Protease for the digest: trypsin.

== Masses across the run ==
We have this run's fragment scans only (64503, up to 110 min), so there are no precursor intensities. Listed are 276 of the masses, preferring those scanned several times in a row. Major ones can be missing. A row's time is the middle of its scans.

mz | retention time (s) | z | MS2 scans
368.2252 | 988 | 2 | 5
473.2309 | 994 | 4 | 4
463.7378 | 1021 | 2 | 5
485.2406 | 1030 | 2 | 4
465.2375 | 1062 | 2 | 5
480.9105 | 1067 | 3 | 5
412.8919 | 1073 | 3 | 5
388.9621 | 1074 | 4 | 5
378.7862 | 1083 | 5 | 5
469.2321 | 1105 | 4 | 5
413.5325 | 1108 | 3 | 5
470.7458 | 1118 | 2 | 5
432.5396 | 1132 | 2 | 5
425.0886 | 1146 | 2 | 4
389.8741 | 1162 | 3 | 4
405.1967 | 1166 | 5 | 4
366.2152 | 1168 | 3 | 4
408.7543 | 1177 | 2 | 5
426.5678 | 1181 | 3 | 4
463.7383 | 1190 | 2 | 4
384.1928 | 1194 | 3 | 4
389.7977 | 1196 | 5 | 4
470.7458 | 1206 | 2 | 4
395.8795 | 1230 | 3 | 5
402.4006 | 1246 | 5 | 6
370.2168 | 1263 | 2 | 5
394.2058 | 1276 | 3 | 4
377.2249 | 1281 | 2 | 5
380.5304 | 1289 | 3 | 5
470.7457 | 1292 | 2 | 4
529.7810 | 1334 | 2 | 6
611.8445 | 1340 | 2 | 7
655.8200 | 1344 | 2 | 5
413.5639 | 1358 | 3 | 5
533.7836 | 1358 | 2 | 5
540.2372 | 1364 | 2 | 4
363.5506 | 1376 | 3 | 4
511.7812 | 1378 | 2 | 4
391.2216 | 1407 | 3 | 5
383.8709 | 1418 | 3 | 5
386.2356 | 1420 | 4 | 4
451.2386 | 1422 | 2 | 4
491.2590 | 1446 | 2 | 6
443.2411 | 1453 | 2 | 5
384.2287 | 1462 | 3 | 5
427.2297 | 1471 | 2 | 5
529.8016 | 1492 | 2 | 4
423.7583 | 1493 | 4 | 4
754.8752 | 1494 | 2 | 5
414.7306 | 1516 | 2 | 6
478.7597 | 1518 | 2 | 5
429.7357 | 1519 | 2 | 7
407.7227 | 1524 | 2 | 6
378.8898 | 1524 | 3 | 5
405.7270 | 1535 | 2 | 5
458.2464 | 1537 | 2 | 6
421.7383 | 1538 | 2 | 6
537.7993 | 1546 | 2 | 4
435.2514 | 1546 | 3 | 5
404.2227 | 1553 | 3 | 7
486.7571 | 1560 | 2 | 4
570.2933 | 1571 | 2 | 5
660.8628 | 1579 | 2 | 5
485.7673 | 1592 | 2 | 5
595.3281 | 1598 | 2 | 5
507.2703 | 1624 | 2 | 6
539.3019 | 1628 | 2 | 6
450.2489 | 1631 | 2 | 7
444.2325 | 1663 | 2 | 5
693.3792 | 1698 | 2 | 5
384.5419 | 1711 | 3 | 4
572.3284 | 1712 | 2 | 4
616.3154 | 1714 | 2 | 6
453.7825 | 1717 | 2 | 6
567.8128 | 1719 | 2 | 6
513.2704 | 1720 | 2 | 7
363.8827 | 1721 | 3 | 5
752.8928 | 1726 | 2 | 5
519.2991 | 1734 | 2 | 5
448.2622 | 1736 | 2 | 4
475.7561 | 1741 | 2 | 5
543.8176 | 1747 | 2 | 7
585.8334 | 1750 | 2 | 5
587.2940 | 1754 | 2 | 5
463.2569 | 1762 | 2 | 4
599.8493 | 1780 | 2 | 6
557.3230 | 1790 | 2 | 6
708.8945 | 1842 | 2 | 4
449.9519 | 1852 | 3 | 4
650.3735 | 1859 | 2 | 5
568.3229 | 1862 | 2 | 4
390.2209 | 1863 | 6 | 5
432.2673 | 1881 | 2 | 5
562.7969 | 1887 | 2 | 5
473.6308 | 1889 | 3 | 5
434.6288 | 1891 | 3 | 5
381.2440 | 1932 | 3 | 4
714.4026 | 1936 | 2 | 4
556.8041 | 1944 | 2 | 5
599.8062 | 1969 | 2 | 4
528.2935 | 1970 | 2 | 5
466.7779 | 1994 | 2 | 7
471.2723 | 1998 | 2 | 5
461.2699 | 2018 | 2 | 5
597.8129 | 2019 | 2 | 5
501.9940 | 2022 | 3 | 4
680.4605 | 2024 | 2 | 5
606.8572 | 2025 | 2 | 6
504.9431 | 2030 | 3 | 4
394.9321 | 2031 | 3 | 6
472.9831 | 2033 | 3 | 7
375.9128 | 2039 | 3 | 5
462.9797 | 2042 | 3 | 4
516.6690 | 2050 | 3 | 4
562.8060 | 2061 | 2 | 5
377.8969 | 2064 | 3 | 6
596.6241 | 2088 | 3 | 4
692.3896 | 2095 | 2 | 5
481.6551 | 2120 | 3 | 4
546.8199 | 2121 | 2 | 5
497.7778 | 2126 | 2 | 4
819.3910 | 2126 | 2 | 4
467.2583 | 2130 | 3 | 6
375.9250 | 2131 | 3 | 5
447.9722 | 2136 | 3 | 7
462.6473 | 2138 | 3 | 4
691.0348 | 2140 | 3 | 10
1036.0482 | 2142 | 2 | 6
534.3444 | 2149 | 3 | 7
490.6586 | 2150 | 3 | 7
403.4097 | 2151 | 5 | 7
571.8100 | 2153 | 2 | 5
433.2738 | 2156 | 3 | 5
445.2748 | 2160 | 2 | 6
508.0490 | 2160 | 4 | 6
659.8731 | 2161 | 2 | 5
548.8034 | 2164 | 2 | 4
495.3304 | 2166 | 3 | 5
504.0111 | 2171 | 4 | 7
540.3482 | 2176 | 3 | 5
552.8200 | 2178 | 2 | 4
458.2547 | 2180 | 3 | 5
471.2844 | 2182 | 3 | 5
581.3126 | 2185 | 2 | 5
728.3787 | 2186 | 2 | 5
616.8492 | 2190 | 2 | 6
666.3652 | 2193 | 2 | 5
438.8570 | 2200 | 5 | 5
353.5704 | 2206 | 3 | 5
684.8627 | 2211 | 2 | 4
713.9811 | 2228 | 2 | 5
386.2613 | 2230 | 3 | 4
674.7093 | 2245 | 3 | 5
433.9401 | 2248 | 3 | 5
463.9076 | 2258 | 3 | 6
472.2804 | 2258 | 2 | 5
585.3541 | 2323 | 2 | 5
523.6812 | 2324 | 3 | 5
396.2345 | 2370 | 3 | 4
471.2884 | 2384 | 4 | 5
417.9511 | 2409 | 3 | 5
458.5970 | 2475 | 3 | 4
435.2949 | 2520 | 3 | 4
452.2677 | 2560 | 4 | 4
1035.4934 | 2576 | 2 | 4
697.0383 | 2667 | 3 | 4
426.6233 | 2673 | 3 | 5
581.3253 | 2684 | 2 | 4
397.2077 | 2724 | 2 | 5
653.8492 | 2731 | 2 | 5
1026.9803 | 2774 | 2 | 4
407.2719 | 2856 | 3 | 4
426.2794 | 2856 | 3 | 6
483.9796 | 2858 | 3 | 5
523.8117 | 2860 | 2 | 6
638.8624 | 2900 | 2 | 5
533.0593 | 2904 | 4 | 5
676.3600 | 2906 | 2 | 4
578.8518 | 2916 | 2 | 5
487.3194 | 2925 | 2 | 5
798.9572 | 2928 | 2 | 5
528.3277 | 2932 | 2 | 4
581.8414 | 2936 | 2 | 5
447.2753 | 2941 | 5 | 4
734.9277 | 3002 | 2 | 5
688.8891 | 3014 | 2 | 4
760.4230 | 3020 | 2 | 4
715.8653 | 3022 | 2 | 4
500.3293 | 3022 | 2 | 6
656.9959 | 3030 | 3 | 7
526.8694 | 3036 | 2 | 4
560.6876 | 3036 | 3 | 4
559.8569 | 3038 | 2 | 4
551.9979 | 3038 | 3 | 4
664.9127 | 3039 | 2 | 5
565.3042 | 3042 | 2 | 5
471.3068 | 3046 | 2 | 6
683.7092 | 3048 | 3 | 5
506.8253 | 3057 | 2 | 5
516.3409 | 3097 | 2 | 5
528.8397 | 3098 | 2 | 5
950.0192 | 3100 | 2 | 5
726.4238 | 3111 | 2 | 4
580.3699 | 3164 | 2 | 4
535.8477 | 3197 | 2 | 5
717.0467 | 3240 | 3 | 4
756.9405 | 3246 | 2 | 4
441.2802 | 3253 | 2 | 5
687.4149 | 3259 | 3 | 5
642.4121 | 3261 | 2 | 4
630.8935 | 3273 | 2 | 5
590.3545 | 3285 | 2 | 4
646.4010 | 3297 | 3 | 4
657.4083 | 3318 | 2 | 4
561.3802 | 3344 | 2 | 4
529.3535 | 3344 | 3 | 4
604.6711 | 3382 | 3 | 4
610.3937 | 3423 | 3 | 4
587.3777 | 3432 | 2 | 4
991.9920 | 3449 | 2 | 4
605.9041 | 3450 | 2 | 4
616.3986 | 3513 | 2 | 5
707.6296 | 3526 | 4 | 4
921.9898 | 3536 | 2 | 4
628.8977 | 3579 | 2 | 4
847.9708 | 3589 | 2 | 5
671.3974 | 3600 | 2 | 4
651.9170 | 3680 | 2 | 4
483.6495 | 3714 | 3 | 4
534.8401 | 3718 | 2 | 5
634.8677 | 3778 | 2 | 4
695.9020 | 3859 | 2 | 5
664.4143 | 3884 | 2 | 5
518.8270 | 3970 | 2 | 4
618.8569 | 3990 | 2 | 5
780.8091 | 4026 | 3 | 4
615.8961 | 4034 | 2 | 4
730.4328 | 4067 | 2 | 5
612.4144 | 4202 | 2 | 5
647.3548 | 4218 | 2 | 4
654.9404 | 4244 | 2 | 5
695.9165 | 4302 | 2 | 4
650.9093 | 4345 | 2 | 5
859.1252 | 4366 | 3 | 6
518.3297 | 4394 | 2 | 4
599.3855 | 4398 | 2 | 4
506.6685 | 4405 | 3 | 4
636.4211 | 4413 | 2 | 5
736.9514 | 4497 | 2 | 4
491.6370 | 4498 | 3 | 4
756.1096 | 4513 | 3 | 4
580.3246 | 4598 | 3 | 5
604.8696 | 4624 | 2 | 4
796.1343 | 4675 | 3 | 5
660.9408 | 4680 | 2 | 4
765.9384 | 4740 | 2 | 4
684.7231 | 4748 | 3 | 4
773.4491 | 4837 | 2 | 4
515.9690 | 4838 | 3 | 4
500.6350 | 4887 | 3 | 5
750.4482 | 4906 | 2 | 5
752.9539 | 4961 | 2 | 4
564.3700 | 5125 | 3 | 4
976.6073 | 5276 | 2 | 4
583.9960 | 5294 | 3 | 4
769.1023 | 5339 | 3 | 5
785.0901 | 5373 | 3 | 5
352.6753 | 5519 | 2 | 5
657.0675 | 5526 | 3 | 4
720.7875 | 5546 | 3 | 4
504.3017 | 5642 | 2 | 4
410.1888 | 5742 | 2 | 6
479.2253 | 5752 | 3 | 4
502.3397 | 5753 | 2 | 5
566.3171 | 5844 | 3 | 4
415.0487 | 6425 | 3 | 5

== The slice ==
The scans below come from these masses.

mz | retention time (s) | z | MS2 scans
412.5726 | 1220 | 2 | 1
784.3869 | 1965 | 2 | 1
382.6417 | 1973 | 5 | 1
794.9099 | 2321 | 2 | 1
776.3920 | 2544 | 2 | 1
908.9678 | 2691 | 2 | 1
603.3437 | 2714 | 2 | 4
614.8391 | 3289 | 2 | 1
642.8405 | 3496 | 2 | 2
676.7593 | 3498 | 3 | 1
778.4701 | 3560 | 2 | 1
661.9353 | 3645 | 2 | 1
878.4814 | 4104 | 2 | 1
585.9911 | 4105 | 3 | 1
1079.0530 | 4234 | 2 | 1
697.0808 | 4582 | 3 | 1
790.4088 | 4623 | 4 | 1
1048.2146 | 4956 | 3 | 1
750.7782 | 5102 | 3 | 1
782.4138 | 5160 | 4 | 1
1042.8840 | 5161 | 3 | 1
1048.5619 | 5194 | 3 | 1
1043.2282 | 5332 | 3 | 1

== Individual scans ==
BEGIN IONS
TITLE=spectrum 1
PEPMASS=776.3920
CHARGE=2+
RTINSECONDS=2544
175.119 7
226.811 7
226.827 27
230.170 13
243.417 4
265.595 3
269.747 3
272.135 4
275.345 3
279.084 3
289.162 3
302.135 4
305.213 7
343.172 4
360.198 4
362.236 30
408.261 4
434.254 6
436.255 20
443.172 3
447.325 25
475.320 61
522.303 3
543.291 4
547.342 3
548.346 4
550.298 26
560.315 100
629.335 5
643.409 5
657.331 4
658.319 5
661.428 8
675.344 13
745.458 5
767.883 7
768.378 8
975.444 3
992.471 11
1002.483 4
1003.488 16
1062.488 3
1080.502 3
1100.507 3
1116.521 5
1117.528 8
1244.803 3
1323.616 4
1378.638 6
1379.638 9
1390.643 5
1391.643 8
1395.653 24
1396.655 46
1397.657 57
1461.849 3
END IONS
Candidate peptides:
* [TMTpro]-MNPETN[Deamidated]SIANR	0.99
Assignments: 175.119 is y1, 272.135 is y2-NH3, 289.162 is y2, 305.213 is cleaved tag, 343.172 is y3-NH3, 360.198 is y3, 408.261 is a1, 436.255 is b1, 522.303 is a2, 543.291 is y5-NH3, 550.298 is b2, 560.315 is y5, 629.335 is b3-H2O, 657.331 is y6-H2O, 658.319 is y6-NH3, 675.344 is y6, 767.883 is p-NH3^2, 768.378 is p-NH3^2 iso1, 975.444 is b6-NH3, 992.471 is b6, 1002.483 is y9, 1116.521 is y10

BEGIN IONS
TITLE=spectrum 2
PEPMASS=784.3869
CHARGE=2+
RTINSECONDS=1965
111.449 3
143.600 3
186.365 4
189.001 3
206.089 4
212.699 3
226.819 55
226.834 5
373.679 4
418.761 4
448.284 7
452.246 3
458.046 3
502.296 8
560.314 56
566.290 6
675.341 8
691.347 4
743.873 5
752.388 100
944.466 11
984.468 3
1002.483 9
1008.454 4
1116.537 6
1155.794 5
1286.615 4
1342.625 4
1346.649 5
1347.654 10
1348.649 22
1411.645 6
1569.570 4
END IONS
Candidate peptides:
* [TMTpro]-M[Oxidation]NPETN[Deamidated]SIANR	0.45
* other	0.55
Assignments: 452.246 is b1, 502.296 is b2-CH4SO, 560.314 is y5, 566.290 is b2, 675.341 is y6, 752.388 is p-CH4SO^2, 944.466 is b6-CH4SO, 984.468 is y9-H2O, 1002.483 is y9, 1008.454 is b6, 1116.537 is y10

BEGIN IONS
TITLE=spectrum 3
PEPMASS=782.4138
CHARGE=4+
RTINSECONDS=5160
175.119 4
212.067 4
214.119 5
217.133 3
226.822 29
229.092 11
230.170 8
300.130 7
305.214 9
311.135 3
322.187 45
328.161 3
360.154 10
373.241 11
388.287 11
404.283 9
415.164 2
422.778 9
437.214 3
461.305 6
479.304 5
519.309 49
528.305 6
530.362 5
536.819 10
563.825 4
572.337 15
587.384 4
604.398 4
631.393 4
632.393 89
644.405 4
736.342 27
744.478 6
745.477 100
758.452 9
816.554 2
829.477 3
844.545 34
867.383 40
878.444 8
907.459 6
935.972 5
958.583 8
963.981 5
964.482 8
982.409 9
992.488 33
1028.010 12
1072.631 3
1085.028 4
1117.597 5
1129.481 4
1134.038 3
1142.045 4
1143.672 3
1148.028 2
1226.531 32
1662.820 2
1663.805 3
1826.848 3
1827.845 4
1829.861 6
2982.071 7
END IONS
Candidate peptides:
* [TMTpro]-VDILVNNAGGGGPK[TMTpro]PFDMPMADFR	0.99
Assignments: 175.119 is y1, 214.119 is VN internal, 229.092 is NN internal, 300.130 is NNA internal, 305.214 is cleaved tag, 322.187 is y2, 328.161 is VNN internal, 360.154 is PFD internal, 404.283 is b1, 415.164 is PMAD internal, 437.214 is y3, 519.309 is b2, 530.362 is PK[TMTpro] internal, 587.384 is GPK[TMTpro] internal, 604.398 is a3, 632.393 is b3, 644.405 is GGPK[TMTpro] internal, 736.342 is y6, 745.477 is b4, 816.554 is a5, 844.545 is b5, 867.383 is y7, 878.444 is y12^2, 958.583 is b6, 963.981 is y15^2, 964.482 is y15^2 iso1, 982.409 is y8, 992.488 is y16^2, 1028.010 is y17^2, 1072.631 is b7, 1085.028 is y18^2, 1129.481 is y9, 1142.045 is y19^2, 1143.672 is b8, 1226.531 is y10

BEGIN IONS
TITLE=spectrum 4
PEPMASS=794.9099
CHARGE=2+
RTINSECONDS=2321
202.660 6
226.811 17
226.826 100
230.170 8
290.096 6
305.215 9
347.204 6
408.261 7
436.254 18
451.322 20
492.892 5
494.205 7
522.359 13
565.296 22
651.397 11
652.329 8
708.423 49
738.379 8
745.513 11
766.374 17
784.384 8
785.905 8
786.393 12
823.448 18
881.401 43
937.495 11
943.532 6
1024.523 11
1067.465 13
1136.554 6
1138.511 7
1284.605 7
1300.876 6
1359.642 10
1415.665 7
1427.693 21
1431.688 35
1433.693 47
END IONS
Candidate peptides:
* [TMTpro]-MESNN[Deamidated]GEAK[TMTpro]	0.99
Assignments: 305.215 is cleaved tag, 408.261 is a1, 436.254 is b1, 451.322 is y1, 522.359 is y2, 565.296 is b2, 651.397 is y3, 652.329 is b3, 708.423 is y4, 738.379 is a4, 766.374 is b4, 785.905 is p-H2O^2, 786.393 is p-NH3^2, 823.448 is y5, 881.401 is b5, 937.495 is y6, 1024.523 is y7, 1067.465 is b7, 1136.554 is y8-NH3, 1138.511 is b8

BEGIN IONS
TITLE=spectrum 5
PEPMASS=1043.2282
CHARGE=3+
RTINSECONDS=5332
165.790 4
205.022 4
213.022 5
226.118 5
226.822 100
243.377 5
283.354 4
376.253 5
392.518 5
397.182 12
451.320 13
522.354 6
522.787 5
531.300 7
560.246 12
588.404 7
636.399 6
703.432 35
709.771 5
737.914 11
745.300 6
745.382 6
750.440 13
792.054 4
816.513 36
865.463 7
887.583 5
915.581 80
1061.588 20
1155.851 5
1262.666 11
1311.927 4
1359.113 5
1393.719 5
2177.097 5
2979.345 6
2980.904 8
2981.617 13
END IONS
Candidate peptides:
* [TMTpro]-ALVDIVPQGNYFLMGGSPVDNNAK[TMTpro]	0.99
Assignments: 226.118 is PQ internal, 376.253 is b1, 397.182 is PQGN internal, 451.320 is y1, 522.354 is y2, 522.787 is y7-NH3^2, 531.300 is y7^2, 560.246 is PQGNY internal, 588.404 is b3, 636.399 is y3, 703.432 is b4, 745.382 is y12-NH3^2, 750.440 is y4, 816.513 is b5, 865.463 is y5, 887.583 is a6, 915.581 is b6, 1061.588 is y7, 1262.666 is y10, 1393.719 is y11

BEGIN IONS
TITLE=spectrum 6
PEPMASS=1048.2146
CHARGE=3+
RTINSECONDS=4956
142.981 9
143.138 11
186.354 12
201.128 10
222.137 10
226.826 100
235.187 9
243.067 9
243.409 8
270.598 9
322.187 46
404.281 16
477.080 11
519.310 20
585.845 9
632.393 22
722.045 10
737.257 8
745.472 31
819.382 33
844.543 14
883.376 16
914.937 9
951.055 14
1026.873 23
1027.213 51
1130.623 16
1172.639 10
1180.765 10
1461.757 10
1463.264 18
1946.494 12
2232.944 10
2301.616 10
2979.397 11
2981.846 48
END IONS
Compared with scan 3, the neutral mass is about 16.00 Da heavier. Shared peaks include scan 3's b1, b2, b3, b4, b5 and y2. Moved by the same mass: scan 3's y7 to 883.376.
Candidate peptides:
* [TMTpro]-VDILVNNAGGGGPK[TMTpro]PFDMPM[Oxidation]ADFR	0.55
* [TMTpro]-VDILVNNAGGGGPK[TMTpro]PFDM[Oxidation]PMADFR	0.35
Too few site-determining ions to place the modification firmly.
Assignments under the best match: 322.187 is y2, 404.281 is b1, 519.310 is b2, 632.393 is b3, 745.472 is b4, 819.382 is y7-CH4SO, 844.543 is b5, 883.376 is y7, 951.055 is b14^2, 1026.873 is p-CH4SO^3, 1027.213 is p-CH4SO^3 iso1, 1130.623 is b17^2

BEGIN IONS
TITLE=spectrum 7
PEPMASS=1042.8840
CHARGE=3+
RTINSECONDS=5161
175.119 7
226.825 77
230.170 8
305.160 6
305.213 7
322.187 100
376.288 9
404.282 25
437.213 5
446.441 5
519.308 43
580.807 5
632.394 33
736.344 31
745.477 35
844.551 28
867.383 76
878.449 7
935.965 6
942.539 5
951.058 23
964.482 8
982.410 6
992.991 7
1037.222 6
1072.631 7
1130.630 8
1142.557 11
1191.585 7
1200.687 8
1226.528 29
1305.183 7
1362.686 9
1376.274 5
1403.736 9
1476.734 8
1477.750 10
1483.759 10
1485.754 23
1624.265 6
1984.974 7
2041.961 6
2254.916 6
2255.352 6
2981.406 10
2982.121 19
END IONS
Same neutral mass as scan 3, at another charge and at about the same time. The peaks in common include scan 3's y1, y2, y3, y6, y7, y8, y10 and y12^2.
Candidate peptides:
* [TMTpro]-VDILVNNAGGGGPK[TMTpro]PFDMPMADFR	0.99
Assignments: 175.119 is y1, 305.160 is y2-NH3, 305.213 is cleaved tag, 322.187 is y2, 376.288 is a1, 404.282 is b1, 437.213 is y3, 519.308 is b2, 632.394 is b3, 736.344 is y6, 745.477 is b4, 844.551 is b5, 867.383 is y7, 878.449 is y12^2, 942.539 is b14-NH3^2, 951.058 is b14^2, 982.410 is y8, 1072.631 is b7, 1130.630 is b17^2, 1191.585 is y20^2, 1200.687 is b9, 1226.528 is y10

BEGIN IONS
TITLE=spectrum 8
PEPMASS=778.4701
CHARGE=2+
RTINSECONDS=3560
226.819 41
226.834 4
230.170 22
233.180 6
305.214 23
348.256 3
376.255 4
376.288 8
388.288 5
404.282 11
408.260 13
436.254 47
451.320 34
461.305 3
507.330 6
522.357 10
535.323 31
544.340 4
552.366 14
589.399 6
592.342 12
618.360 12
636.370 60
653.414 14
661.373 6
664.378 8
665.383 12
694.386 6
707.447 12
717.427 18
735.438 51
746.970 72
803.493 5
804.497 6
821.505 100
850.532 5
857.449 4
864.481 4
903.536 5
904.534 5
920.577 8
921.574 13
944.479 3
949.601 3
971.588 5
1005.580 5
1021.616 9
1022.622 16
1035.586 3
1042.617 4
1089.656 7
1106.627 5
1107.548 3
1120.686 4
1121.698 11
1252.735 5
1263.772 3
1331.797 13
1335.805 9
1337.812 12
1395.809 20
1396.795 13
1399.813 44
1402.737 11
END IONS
Candidate peptides:
* [TMTpro]-MVTVPATTK[TMTpro]	0.99
Assignments: 305.214 is cleaved tag, 408.260 is a1, 436.254 is b1, 451.320 is y1, 507.330 is a2, 535.323 is b2, 552.366 is y2, 618.360 is b3-H2O, 636.370 is b3, 653.414 is y3, 707.447 is a4, 717.427 is b4-H2O, 735.438 is b4, 803.493 is y5-H2O, 821.505 is y5, 903.536 is b6, 904.534 is b6 iso1, 920.577 is y6, 1021.616 is y7, 1120.686 is y8

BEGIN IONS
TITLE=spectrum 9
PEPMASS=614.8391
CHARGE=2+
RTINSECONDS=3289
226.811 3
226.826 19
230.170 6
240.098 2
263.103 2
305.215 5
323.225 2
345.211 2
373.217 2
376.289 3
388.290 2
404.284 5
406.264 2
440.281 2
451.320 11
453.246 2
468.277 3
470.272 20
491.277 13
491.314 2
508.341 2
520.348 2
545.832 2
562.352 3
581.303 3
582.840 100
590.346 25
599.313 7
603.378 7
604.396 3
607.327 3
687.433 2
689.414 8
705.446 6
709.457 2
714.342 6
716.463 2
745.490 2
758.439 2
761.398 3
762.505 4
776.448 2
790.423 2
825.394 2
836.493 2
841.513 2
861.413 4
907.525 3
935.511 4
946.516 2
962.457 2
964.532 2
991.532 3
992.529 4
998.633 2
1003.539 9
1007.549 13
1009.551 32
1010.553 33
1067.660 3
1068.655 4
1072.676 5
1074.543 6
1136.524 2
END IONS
Candidate peptides:
* [TMTpro]-VSLTMAM[Oxidation]R	0.90
Assignments: 305.215 is cleaved tag, 376.289 is a1, 404.284 is b1, 491.314 is b2, 582.840 is p-CH4SO^2, 604.396 is b3, 687.433 is b4-H2O, 705.446 is b4, 761.398 is y7-CH4SO, 825.394 is y7, 836.493 is b5, 907.525 is b6

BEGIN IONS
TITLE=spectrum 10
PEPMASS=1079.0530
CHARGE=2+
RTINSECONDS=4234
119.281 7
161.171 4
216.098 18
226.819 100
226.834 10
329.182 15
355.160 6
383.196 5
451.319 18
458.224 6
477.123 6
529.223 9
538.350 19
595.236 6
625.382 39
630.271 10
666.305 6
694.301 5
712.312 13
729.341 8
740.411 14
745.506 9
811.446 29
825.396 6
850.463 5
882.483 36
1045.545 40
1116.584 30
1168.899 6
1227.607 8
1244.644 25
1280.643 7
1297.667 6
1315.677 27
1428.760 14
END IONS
Candidate peptides:
* TNLEGDVLAQAYAADSSK[TMTpro]	0.99
Assignments: 216.098 is b2, 329.182 is b3, 451.319 is y1, 458.224 is b4, 538.350 is y2, 625.382 is y3, 630.271 is b6, 712.312 is b7-NH3, 729.341 is b7, 740.411 is y4, 811.446 is y5, 825.396 is b8-NH3, 882.483 is y6, 1045.545 is y7, 1116.584 is y8, 1227.607 is y9-NH3, 1244.644 is y9, 1297.667 is y10-H2O, 1315.677 is y10, 1428.760 is y11

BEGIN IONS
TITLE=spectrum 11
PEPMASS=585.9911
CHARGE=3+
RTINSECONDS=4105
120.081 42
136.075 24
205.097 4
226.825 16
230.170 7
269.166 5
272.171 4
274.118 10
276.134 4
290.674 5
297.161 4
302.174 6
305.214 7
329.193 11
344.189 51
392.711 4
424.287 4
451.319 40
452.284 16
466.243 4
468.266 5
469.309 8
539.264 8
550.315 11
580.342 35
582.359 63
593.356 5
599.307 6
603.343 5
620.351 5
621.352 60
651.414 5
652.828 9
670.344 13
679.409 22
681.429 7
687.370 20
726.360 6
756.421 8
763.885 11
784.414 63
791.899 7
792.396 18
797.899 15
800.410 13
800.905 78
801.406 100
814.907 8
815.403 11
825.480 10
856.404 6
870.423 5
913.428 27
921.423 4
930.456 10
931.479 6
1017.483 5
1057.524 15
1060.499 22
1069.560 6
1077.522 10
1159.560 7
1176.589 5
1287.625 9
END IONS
Candidate peptides:
* [TMTpro]-SGTAYFGSVMK[TMTpro]	0.99
Assignments: 120.081 is imm(F), 136.075 is imm(Y), 305.214 is cleaved tag, 451.319 is y1, 550.315 is b3, 582.359 is y2, 593.356 is a4, 603.343 is b4-H2O, 621.352 is b4, 681.429 is y3, 756.421 is a5, 784.414 is b5, 825.480 is y5, 931.479 is b6, 1057.524 is b8-H2O, 1287.625 is b10-H2O
Likely interfering peptide: [TMTpro]-FQVFGADAMRGPR, 3+, precursor 585.98. Ions: 272.171 is y2, 329.193 is y3, 580.342 is b2, 679.409 is b3, 687.370 is y6, 930.456 is y9, 1069.560 is b7, 1077.522 is y10, 1176.589 is y11

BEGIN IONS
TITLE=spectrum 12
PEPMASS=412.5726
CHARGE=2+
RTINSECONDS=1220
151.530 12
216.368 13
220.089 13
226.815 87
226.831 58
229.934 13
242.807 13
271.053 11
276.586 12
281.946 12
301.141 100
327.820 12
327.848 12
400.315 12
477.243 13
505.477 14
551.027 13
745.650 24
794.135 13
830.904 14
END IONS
Candidate peptides: none found

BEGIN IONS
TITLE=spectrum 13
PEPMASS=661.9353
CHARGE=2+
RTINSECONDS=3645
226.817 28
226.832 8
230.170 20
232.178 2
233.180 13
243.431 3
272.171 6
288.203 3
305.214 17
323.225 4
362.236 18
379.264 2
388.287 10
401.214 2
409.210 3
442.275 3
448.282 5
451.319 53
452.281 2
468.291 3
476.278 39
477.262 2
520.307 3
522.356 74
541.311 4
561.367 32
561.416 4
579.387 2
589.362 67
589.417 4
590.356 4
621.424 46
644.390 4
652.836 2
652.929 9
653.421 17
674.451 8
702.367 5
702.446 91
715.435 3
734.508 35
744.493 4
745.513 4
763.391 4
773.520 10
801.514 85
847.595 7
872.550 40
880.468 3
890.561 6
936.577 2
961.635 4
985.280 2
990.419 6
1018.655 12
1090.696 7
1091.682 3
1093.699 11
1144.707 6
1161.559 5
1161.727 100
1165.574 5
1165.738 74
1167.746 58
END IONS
Candidate peptides:
* [TMTpro]-GNILVAK[TMTpro]	0.99
Assignments: 305.214 is cleaved tag, 362.236 is b1, 448.282 is a2, 451.319 is y1, 476.278 is b2, 522.356 is y2, 561.367 is a3, 589.362 is b3, 621.424 is y3, 652.929 is p-H2O^2, 653.421 is p-NH3^2, 674.451 is a4, 702.446 is b4, 734.508 is y4, 773.520 is a5, 801.514 is b5, 847.595 is y5, 872.550 is b6, 961.635 is y6

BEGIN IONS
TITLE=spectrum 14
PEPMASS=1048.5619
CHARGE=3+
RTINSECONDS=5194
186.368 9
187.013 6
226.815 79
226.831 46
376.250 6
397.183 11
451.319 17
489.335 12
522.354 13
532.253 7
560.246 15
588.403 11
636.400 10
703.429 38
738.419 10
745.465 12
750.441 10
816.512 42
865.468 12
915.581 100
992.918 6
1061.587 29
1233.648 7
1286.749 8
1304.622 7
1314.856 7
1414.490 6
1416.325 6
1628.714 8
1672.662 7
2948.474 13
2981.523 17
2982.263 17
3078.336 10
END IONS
Against scan 5, the neutral mass is about 16.00 Da heavier. The peaks in common include that scan's b5, b6, y1, y2, y3, y4, y5 and y7.
Candidate peptides:
* [TMTpro]-ALVDIVPQGNYFLM[Oxidation]GGSPVDNNAK[TMTpro]	0.99
Assignments: 376.250 is b1, 397.183 is PQGN internal, 451.319 is y1, 489.335 is b2, 522.354 is y2, 560.246 is PQGNY internal, 588.403 is b3, 636.400 is y3, 703.429 is b4, 750.441 is y4, 816.512 is b5, 865.468 is y5, 915.581 is b6, 1061.587 is y7

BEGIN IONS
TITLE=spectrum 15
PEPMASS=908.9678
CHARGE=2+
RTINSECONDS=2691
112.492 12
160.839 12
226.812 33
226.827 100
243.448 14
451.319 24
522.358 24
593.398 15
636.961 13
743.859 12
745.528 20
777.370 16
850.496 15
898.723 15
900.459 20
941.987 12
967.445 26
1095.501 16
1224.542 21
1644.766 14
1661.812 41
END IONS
Candidate peptides:
* [TMTpro]-DENNW[Trp->Kynurenin]QEAAK[TMTpro]	0.90
Assignments: 451.319 is y1, 522.358 is y2, 593.398 is y3, 777.370 is b4, 850.496 is y5, 900.459 is p-NH3^2, 967.445 is b5, 1095.501 is b6, 1224.542 is b7

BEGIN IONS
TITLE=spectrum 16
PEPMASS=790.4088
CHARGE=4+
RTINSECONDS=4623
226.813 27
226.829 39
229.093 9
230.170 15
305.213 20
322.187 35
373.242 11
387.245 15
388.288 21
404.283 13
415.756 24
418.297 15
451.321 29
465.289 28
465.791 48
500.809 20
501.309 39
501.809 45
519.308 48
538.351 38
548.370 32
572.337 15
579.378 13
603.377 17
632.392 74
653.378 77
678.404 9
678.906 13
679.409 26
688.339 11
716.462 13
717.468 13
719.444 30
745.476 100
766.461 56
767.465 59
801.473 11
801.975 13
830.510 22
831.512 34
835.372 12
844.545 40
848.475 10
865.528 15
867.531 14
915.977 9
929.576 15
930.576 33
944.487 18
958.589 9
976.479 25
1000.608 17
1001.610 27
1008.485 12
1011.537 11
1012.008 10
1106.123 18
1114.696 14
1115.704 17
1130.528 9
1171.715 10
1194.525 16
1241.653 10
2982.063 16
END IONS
Relative to scan 7, this peptide measures about 31.98 Da heavier. Shared peaks include that scan's b1, b2, b3, b4, b5 and y2.
Candidate peptides:
* [TMTpro]-VDILVNNAGGGGPK[TMTpro]PFDM[Oxidation]PM[Oxidation]ADFR	0.90
Assignments: 229.093 is GGGG internal, 305.213 is cleaved tag, 322.187 is y2, 404.283 is b1, 519.308 is b2, 632.392 is b3, 688.339 is y6-CH4SO, 745.476 is b4, 835.372 is y7-CH4SO, 844.545 is b5, 958.589 is b6, 976.479 is y16-CH4SO^2, 1008.485 is y16^2, 1194.525 is y10-CH4SO

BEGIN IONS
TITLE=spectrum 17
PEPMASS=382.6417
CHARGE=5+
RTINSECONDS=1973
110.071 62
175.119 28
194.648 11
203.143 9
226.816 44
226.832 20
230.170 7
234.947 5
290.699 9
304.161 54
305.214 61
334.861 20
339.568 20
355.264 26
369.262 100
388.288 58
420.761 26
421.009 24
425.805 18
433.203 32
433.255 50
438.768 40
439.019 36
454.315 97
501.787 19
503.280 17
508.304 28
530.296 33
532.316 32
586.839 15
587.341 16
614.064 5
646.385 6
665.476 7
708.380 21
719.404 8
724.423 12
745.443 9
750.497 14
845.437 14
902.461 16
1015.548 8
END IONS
Candidate peptides:
* [TMTpro]-K[TMTpro]LGHK[TMTpro]Q[Deamidated]ER	0.99
Assignments: 110.071 is imm(H), 175.119 is y1, 304.161 is y2, 305.214 is cleaved tag, 334.861 is y5^3, 369.262 is b1^2, 425.805 is b2^2, 433.203 is y3, 433.255 is y4^2, 454.315 is b3^2, 501.787 is y5^2, 530.296 is y6^2, 586.839 is y7^2, 587.341 is y7^2 iso1

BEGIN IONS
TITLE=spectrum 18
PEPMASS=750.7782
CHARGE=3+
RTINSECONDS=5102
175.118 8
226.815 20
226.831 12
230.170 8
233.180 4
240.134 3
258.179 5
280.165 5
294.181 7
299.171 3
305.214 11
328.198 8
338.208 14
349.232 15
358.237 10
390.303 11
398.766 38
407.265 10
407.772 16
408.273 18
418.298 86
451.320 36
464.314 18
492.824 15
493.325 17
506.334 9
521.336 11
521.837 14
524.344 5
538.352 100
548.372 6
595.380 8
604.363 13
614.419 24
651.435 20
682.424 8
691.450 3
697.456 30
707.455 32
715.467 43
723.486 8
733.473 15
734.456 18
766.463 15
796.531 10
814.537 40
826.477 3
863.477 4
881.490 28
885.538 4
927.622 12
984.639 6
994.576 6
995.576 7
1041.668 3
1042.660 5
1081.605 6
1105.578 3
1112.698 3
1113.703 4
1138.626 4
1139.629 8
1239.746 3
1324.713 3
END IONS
Candidate peptides:
* [TMTpro]-IPVTVLGGAGSLDDISK[TMTpro]	0.99
Assignments: 299.171 is LGGA internal, 305.214 is cleaved tag, 390.303 is a1, 418.298 is b1, 451.320 is y1, 538.352 is y2, 614.419 is b3, 651.435 is y3, 697.456 is b4-H2O, 715.467 is b4, 766.463 is y4, 796.531 is b5-H2O, 814.537 is b5, 863.477 is y5-H2O, 881.490 is y5, 927.622 is b6, 984.639 is b7, 994.576 is y6, 995.576 is y6 iso1, 1041.668 is b8, 1081.605 is y7, 1112.698 is b9, 1113.703 is b9 iso1, 1138.626 is y8

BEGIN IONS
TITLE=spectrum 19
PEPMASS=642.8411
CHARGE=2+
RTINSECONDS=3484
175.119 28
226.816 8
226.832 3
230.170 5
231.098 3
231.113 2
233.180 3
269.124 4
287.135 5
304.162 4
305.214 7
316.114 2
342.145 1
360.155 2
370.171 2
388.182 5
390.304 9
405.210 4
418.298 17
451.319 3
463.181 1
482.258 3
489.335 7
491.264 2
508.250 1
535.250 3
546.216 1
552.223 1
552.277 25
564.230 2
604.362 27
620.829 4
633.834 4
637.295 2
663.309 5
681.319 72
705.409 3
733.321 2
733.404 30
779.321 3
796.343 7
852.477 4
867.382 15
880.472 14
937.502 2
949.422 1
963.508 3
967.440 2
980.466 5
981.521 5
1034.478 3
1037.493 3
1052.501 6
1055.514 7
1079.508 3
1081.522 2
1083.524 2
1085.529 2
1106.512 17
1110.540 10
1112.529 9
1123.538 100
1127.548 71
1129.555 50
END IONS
Candidate peptides:
* [TMTpro]-IADEFTER	0.99
Assignments: 175.119 is y1, 231.098 is TE internal, 287.135 is y2-NH3, 304.162 is y2, 305.214 is cleaved tag, 316.114 is ADE internal, 388.182 is y3-NH3, 390.304 is a1, 405.210 is y3, 418.298 is b1, 463.181 is ADEF internal, 489.335 is b2, 535.250 is y4-NH3, 552.277 is y4, 604.362 is b3, 633.834 is p-H2O^2, 663.309 is y5-H2O, 681.319 is y5, 705.409 is a4, 733.404 is b4, 779.321 is y6-NH3, 796.343 is y6, 852.477 is a5, 867.382 is y7, 880.472 is b5, 963.508 is b6-H2O, 981.521 is b6

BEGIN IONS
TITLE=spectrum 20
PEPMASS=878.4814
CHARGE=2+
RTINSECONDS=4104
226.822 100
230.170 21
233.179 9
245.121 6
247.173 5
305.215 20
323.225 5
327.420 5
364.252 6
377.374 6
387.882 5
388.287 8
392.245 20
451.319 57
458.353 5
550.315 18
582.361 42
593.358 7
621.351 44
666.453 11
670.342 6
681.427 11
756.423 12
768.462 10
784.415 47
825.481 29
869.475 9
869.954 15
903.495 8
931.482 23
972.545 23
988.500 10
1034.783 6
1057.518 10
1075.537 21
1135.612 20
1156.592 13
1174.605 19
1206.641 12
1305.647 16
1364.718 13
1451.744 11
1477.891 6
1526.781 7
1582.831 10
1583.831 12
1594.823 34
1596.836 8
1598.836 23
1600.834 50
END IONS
Same neutral mass as scan 11, at another charge and at about the same time. The peaks in common include that scan's b3, b4, b5, b6, y1, y2, y3 and y5.
Candidate peptides:
* [TMTpro]-SGTAYFGSVMK[TMTpro]	0.99
Assignments: 305.215 is cleaved tag, 364.252 is a1, 392.245 is b1, 451.319 is y1, 550.315 is b3, 582.361 is y2, 593.358 is a4, 621.351 is b4, 681.427 is y3, 756.423 is a5, 768.462 is y4, 784.415 is b5, 825.481 is y5, 869.475 is p-H2O^2, 931.482 is b6, 972.545 is y6, 988.500 is b7, 1057.518 is b8-H2O, 1075.537 is b8, 1135.612 is y7, 1156.592 is b9-H2O, 1174.605 is b9, 1206.641 is y8, 1305.647 is b10, 1364.718 is y10

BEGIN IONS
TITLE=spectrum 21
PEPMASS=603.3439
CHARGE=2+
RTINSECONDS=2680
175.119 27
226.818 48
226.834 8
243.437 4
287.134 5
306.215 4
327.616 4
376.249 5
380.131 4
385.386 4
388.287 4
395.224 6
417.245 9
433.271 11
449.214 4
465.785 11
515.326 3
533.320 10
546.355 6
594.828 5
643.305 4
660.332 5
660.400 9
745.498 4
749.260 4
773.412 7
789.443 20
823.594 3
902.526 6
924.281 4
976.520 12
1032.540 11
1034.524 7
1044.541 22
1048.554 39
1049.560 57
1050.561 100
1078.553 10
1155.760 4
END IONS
Candidate peptides:
* [TMTpro]-QLNEIER	0.99
Assignments: 175.119 is y1, 287.134 is y2-NH3, 417.245 is y3, 433.271 is b1, 546.355 is b2, 594.828 is p-NH3^2, 643.305 is y5-NH3, 660.332 is y5, 660.400 is b3, 773.412 is y6, 789.443 is b4, 902.526 is b5

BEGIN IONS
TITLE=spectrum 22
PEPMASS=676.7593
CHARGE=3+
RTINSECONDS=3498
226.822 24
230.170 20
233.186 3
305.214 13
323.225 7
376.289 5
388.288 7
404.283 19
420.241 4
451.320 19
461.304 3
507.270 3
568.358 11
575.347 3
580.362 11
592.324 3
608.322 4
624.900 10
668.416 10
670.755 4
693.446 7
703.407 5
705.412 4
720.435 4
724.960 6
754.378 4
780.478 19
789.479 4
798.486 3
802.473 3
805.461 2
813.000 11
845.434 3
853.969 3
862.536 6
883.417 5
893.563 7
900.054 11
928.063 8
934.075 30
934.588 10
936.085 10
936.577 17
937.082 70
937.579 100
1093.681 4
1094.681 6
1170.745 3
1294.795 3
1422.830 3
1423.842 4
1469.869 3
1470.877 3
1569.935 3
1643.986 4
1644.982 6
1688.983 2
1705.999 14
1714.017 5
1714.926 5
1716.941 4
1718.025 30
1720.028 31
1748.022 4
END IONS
Candidate peptides:
* [TMTpro]-VGNQK[TMTpro]LSLEK[TMTpro]	0.99
Assignments: 305.214 is cleaved tag, 376.289 is a1, 404.283 is b1, 451.320 is y1, 461.304 is b2, 568.358 is b5^2, 575.347 is b3, 580.362 is y2, 624.900 is b6^2, 668.416 is b7^2, 670.755 is p-H2O^3, 693.446 is y3, 703.407 is b4, 724.960 is b8^2, 780.478 is y4, 789.479 is b9^2, 813.000 is y9^2, 893.563 is y5

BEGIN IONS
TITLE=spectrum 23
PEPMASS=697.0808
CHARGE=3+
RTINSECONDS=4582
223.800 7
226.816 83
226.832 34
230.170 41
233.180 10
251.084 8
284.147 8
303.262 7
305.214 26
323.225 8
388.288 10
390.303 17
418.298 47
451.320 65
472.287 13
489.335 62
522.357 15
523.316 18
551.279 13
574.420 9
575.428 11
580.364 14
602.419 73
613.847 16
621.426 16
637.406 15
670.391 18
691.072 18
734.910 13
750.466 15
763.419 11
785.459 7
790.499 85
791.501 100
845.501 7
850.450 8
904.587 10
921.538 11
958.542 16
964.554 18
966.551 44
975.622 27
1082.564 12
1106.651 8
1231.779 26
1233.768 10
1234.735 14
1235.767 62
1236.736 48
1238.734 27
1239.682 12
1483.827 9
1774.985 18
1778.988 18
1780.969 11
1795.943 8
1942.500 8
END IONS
Candidate peptides:
* [TMTpro]-MDK[TMTpro]GWLEGIK[TMTpro]	0.99
Assignments: 305.214 is cleaved tag, 451.320 is y1, 551.279 is b2, 613.847 is b5^2, 621.426 is y3, 670.391 is b6^2, 691.072 is p-H2O^3, 734.910 is b7^2, 750.466 is y4, 763.419 is b8^2, 966.551 is b3-NH3, 1106.651 is y7

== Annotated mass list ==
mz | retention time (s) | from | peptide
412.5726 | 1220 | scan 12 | no label
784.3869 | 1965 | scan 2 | [TMTpro]-M[Oxidation]NPETN[Deamidated]SIANR (only a guess)
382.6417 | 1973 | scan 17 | [TMTpro]-K[TMTpro]LGHK[TMTpro]Q[Deamidated]ER
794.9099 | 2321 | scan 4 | [TMTpro]-MESNN[Deamidated]GEAK[TMTpro]
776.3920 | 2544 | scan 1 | [TMTpro]-MNPETN[Deamidated]SIANR
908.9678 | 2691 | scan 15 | [TMTpro]-DENNW[Trp->Kynurenin]QEAAK[TMTpro]
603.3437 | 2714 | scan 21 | [TMTpro]-QLNEIER
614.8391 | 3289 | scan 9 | [TMTpro]-VSLTMAM[Oxidation]R
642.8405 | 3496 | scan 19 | [TMTpro]-IADEFTER
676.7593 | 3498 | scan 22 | [TMTpro]-VGNQK[TMTpro]LSLEK[TMTpro]
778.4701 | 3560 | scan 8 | [TMTpro]-MVTVPATTK[TMTpro]
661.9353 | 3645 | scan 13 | [TMTpro]-GNILVAK[TMTpro]
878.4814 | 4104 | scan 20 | [TMTpro]-SGTAYFGSVMK[TMTpro]
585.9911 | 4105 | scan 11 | [TMTpro]-SGTAYFGSVMK[TMTpro]
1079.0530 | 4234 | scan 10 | TNLEGDVLAQAYAADSSK[TMTpro]
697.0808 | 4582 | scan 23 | [TMTpro]-MDK[TMTpro]GWLEGIK[TMTpro]
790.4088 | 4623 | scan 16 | [TMTpro]-VDILVNNAGGGGPK[TMTpro]PFDM[Oxidation]PM[Oxidation]ADFR
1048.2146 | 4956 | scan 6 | [TMTpro]-VDILVNNAGGGGPK[TMTpro]PFDMPM[Oxidation]ADFR (site uncertain)
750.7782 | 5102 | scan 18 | [TMTpro]-IPVTVLGGAGSLDDISK[TMTpro]
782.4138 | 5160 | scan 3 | [TMTpro]-VDILVNNAGGGGPK[TMTpro]PFDMPMADFR
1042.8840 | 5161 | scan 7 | [TMTpro]-VDILVNNAGGGGPK[TMTpro]PFDMPMADFR
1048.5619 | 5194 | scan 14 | [TMTpro]-ALVDIVPQGNYFLM[Oxidation]GGSPVDNNAK[TMTpro]
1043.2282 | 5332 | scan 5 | [TMTpro]-ALVDIVPQGNYFLMGGSPVDNNAK[TMTpro]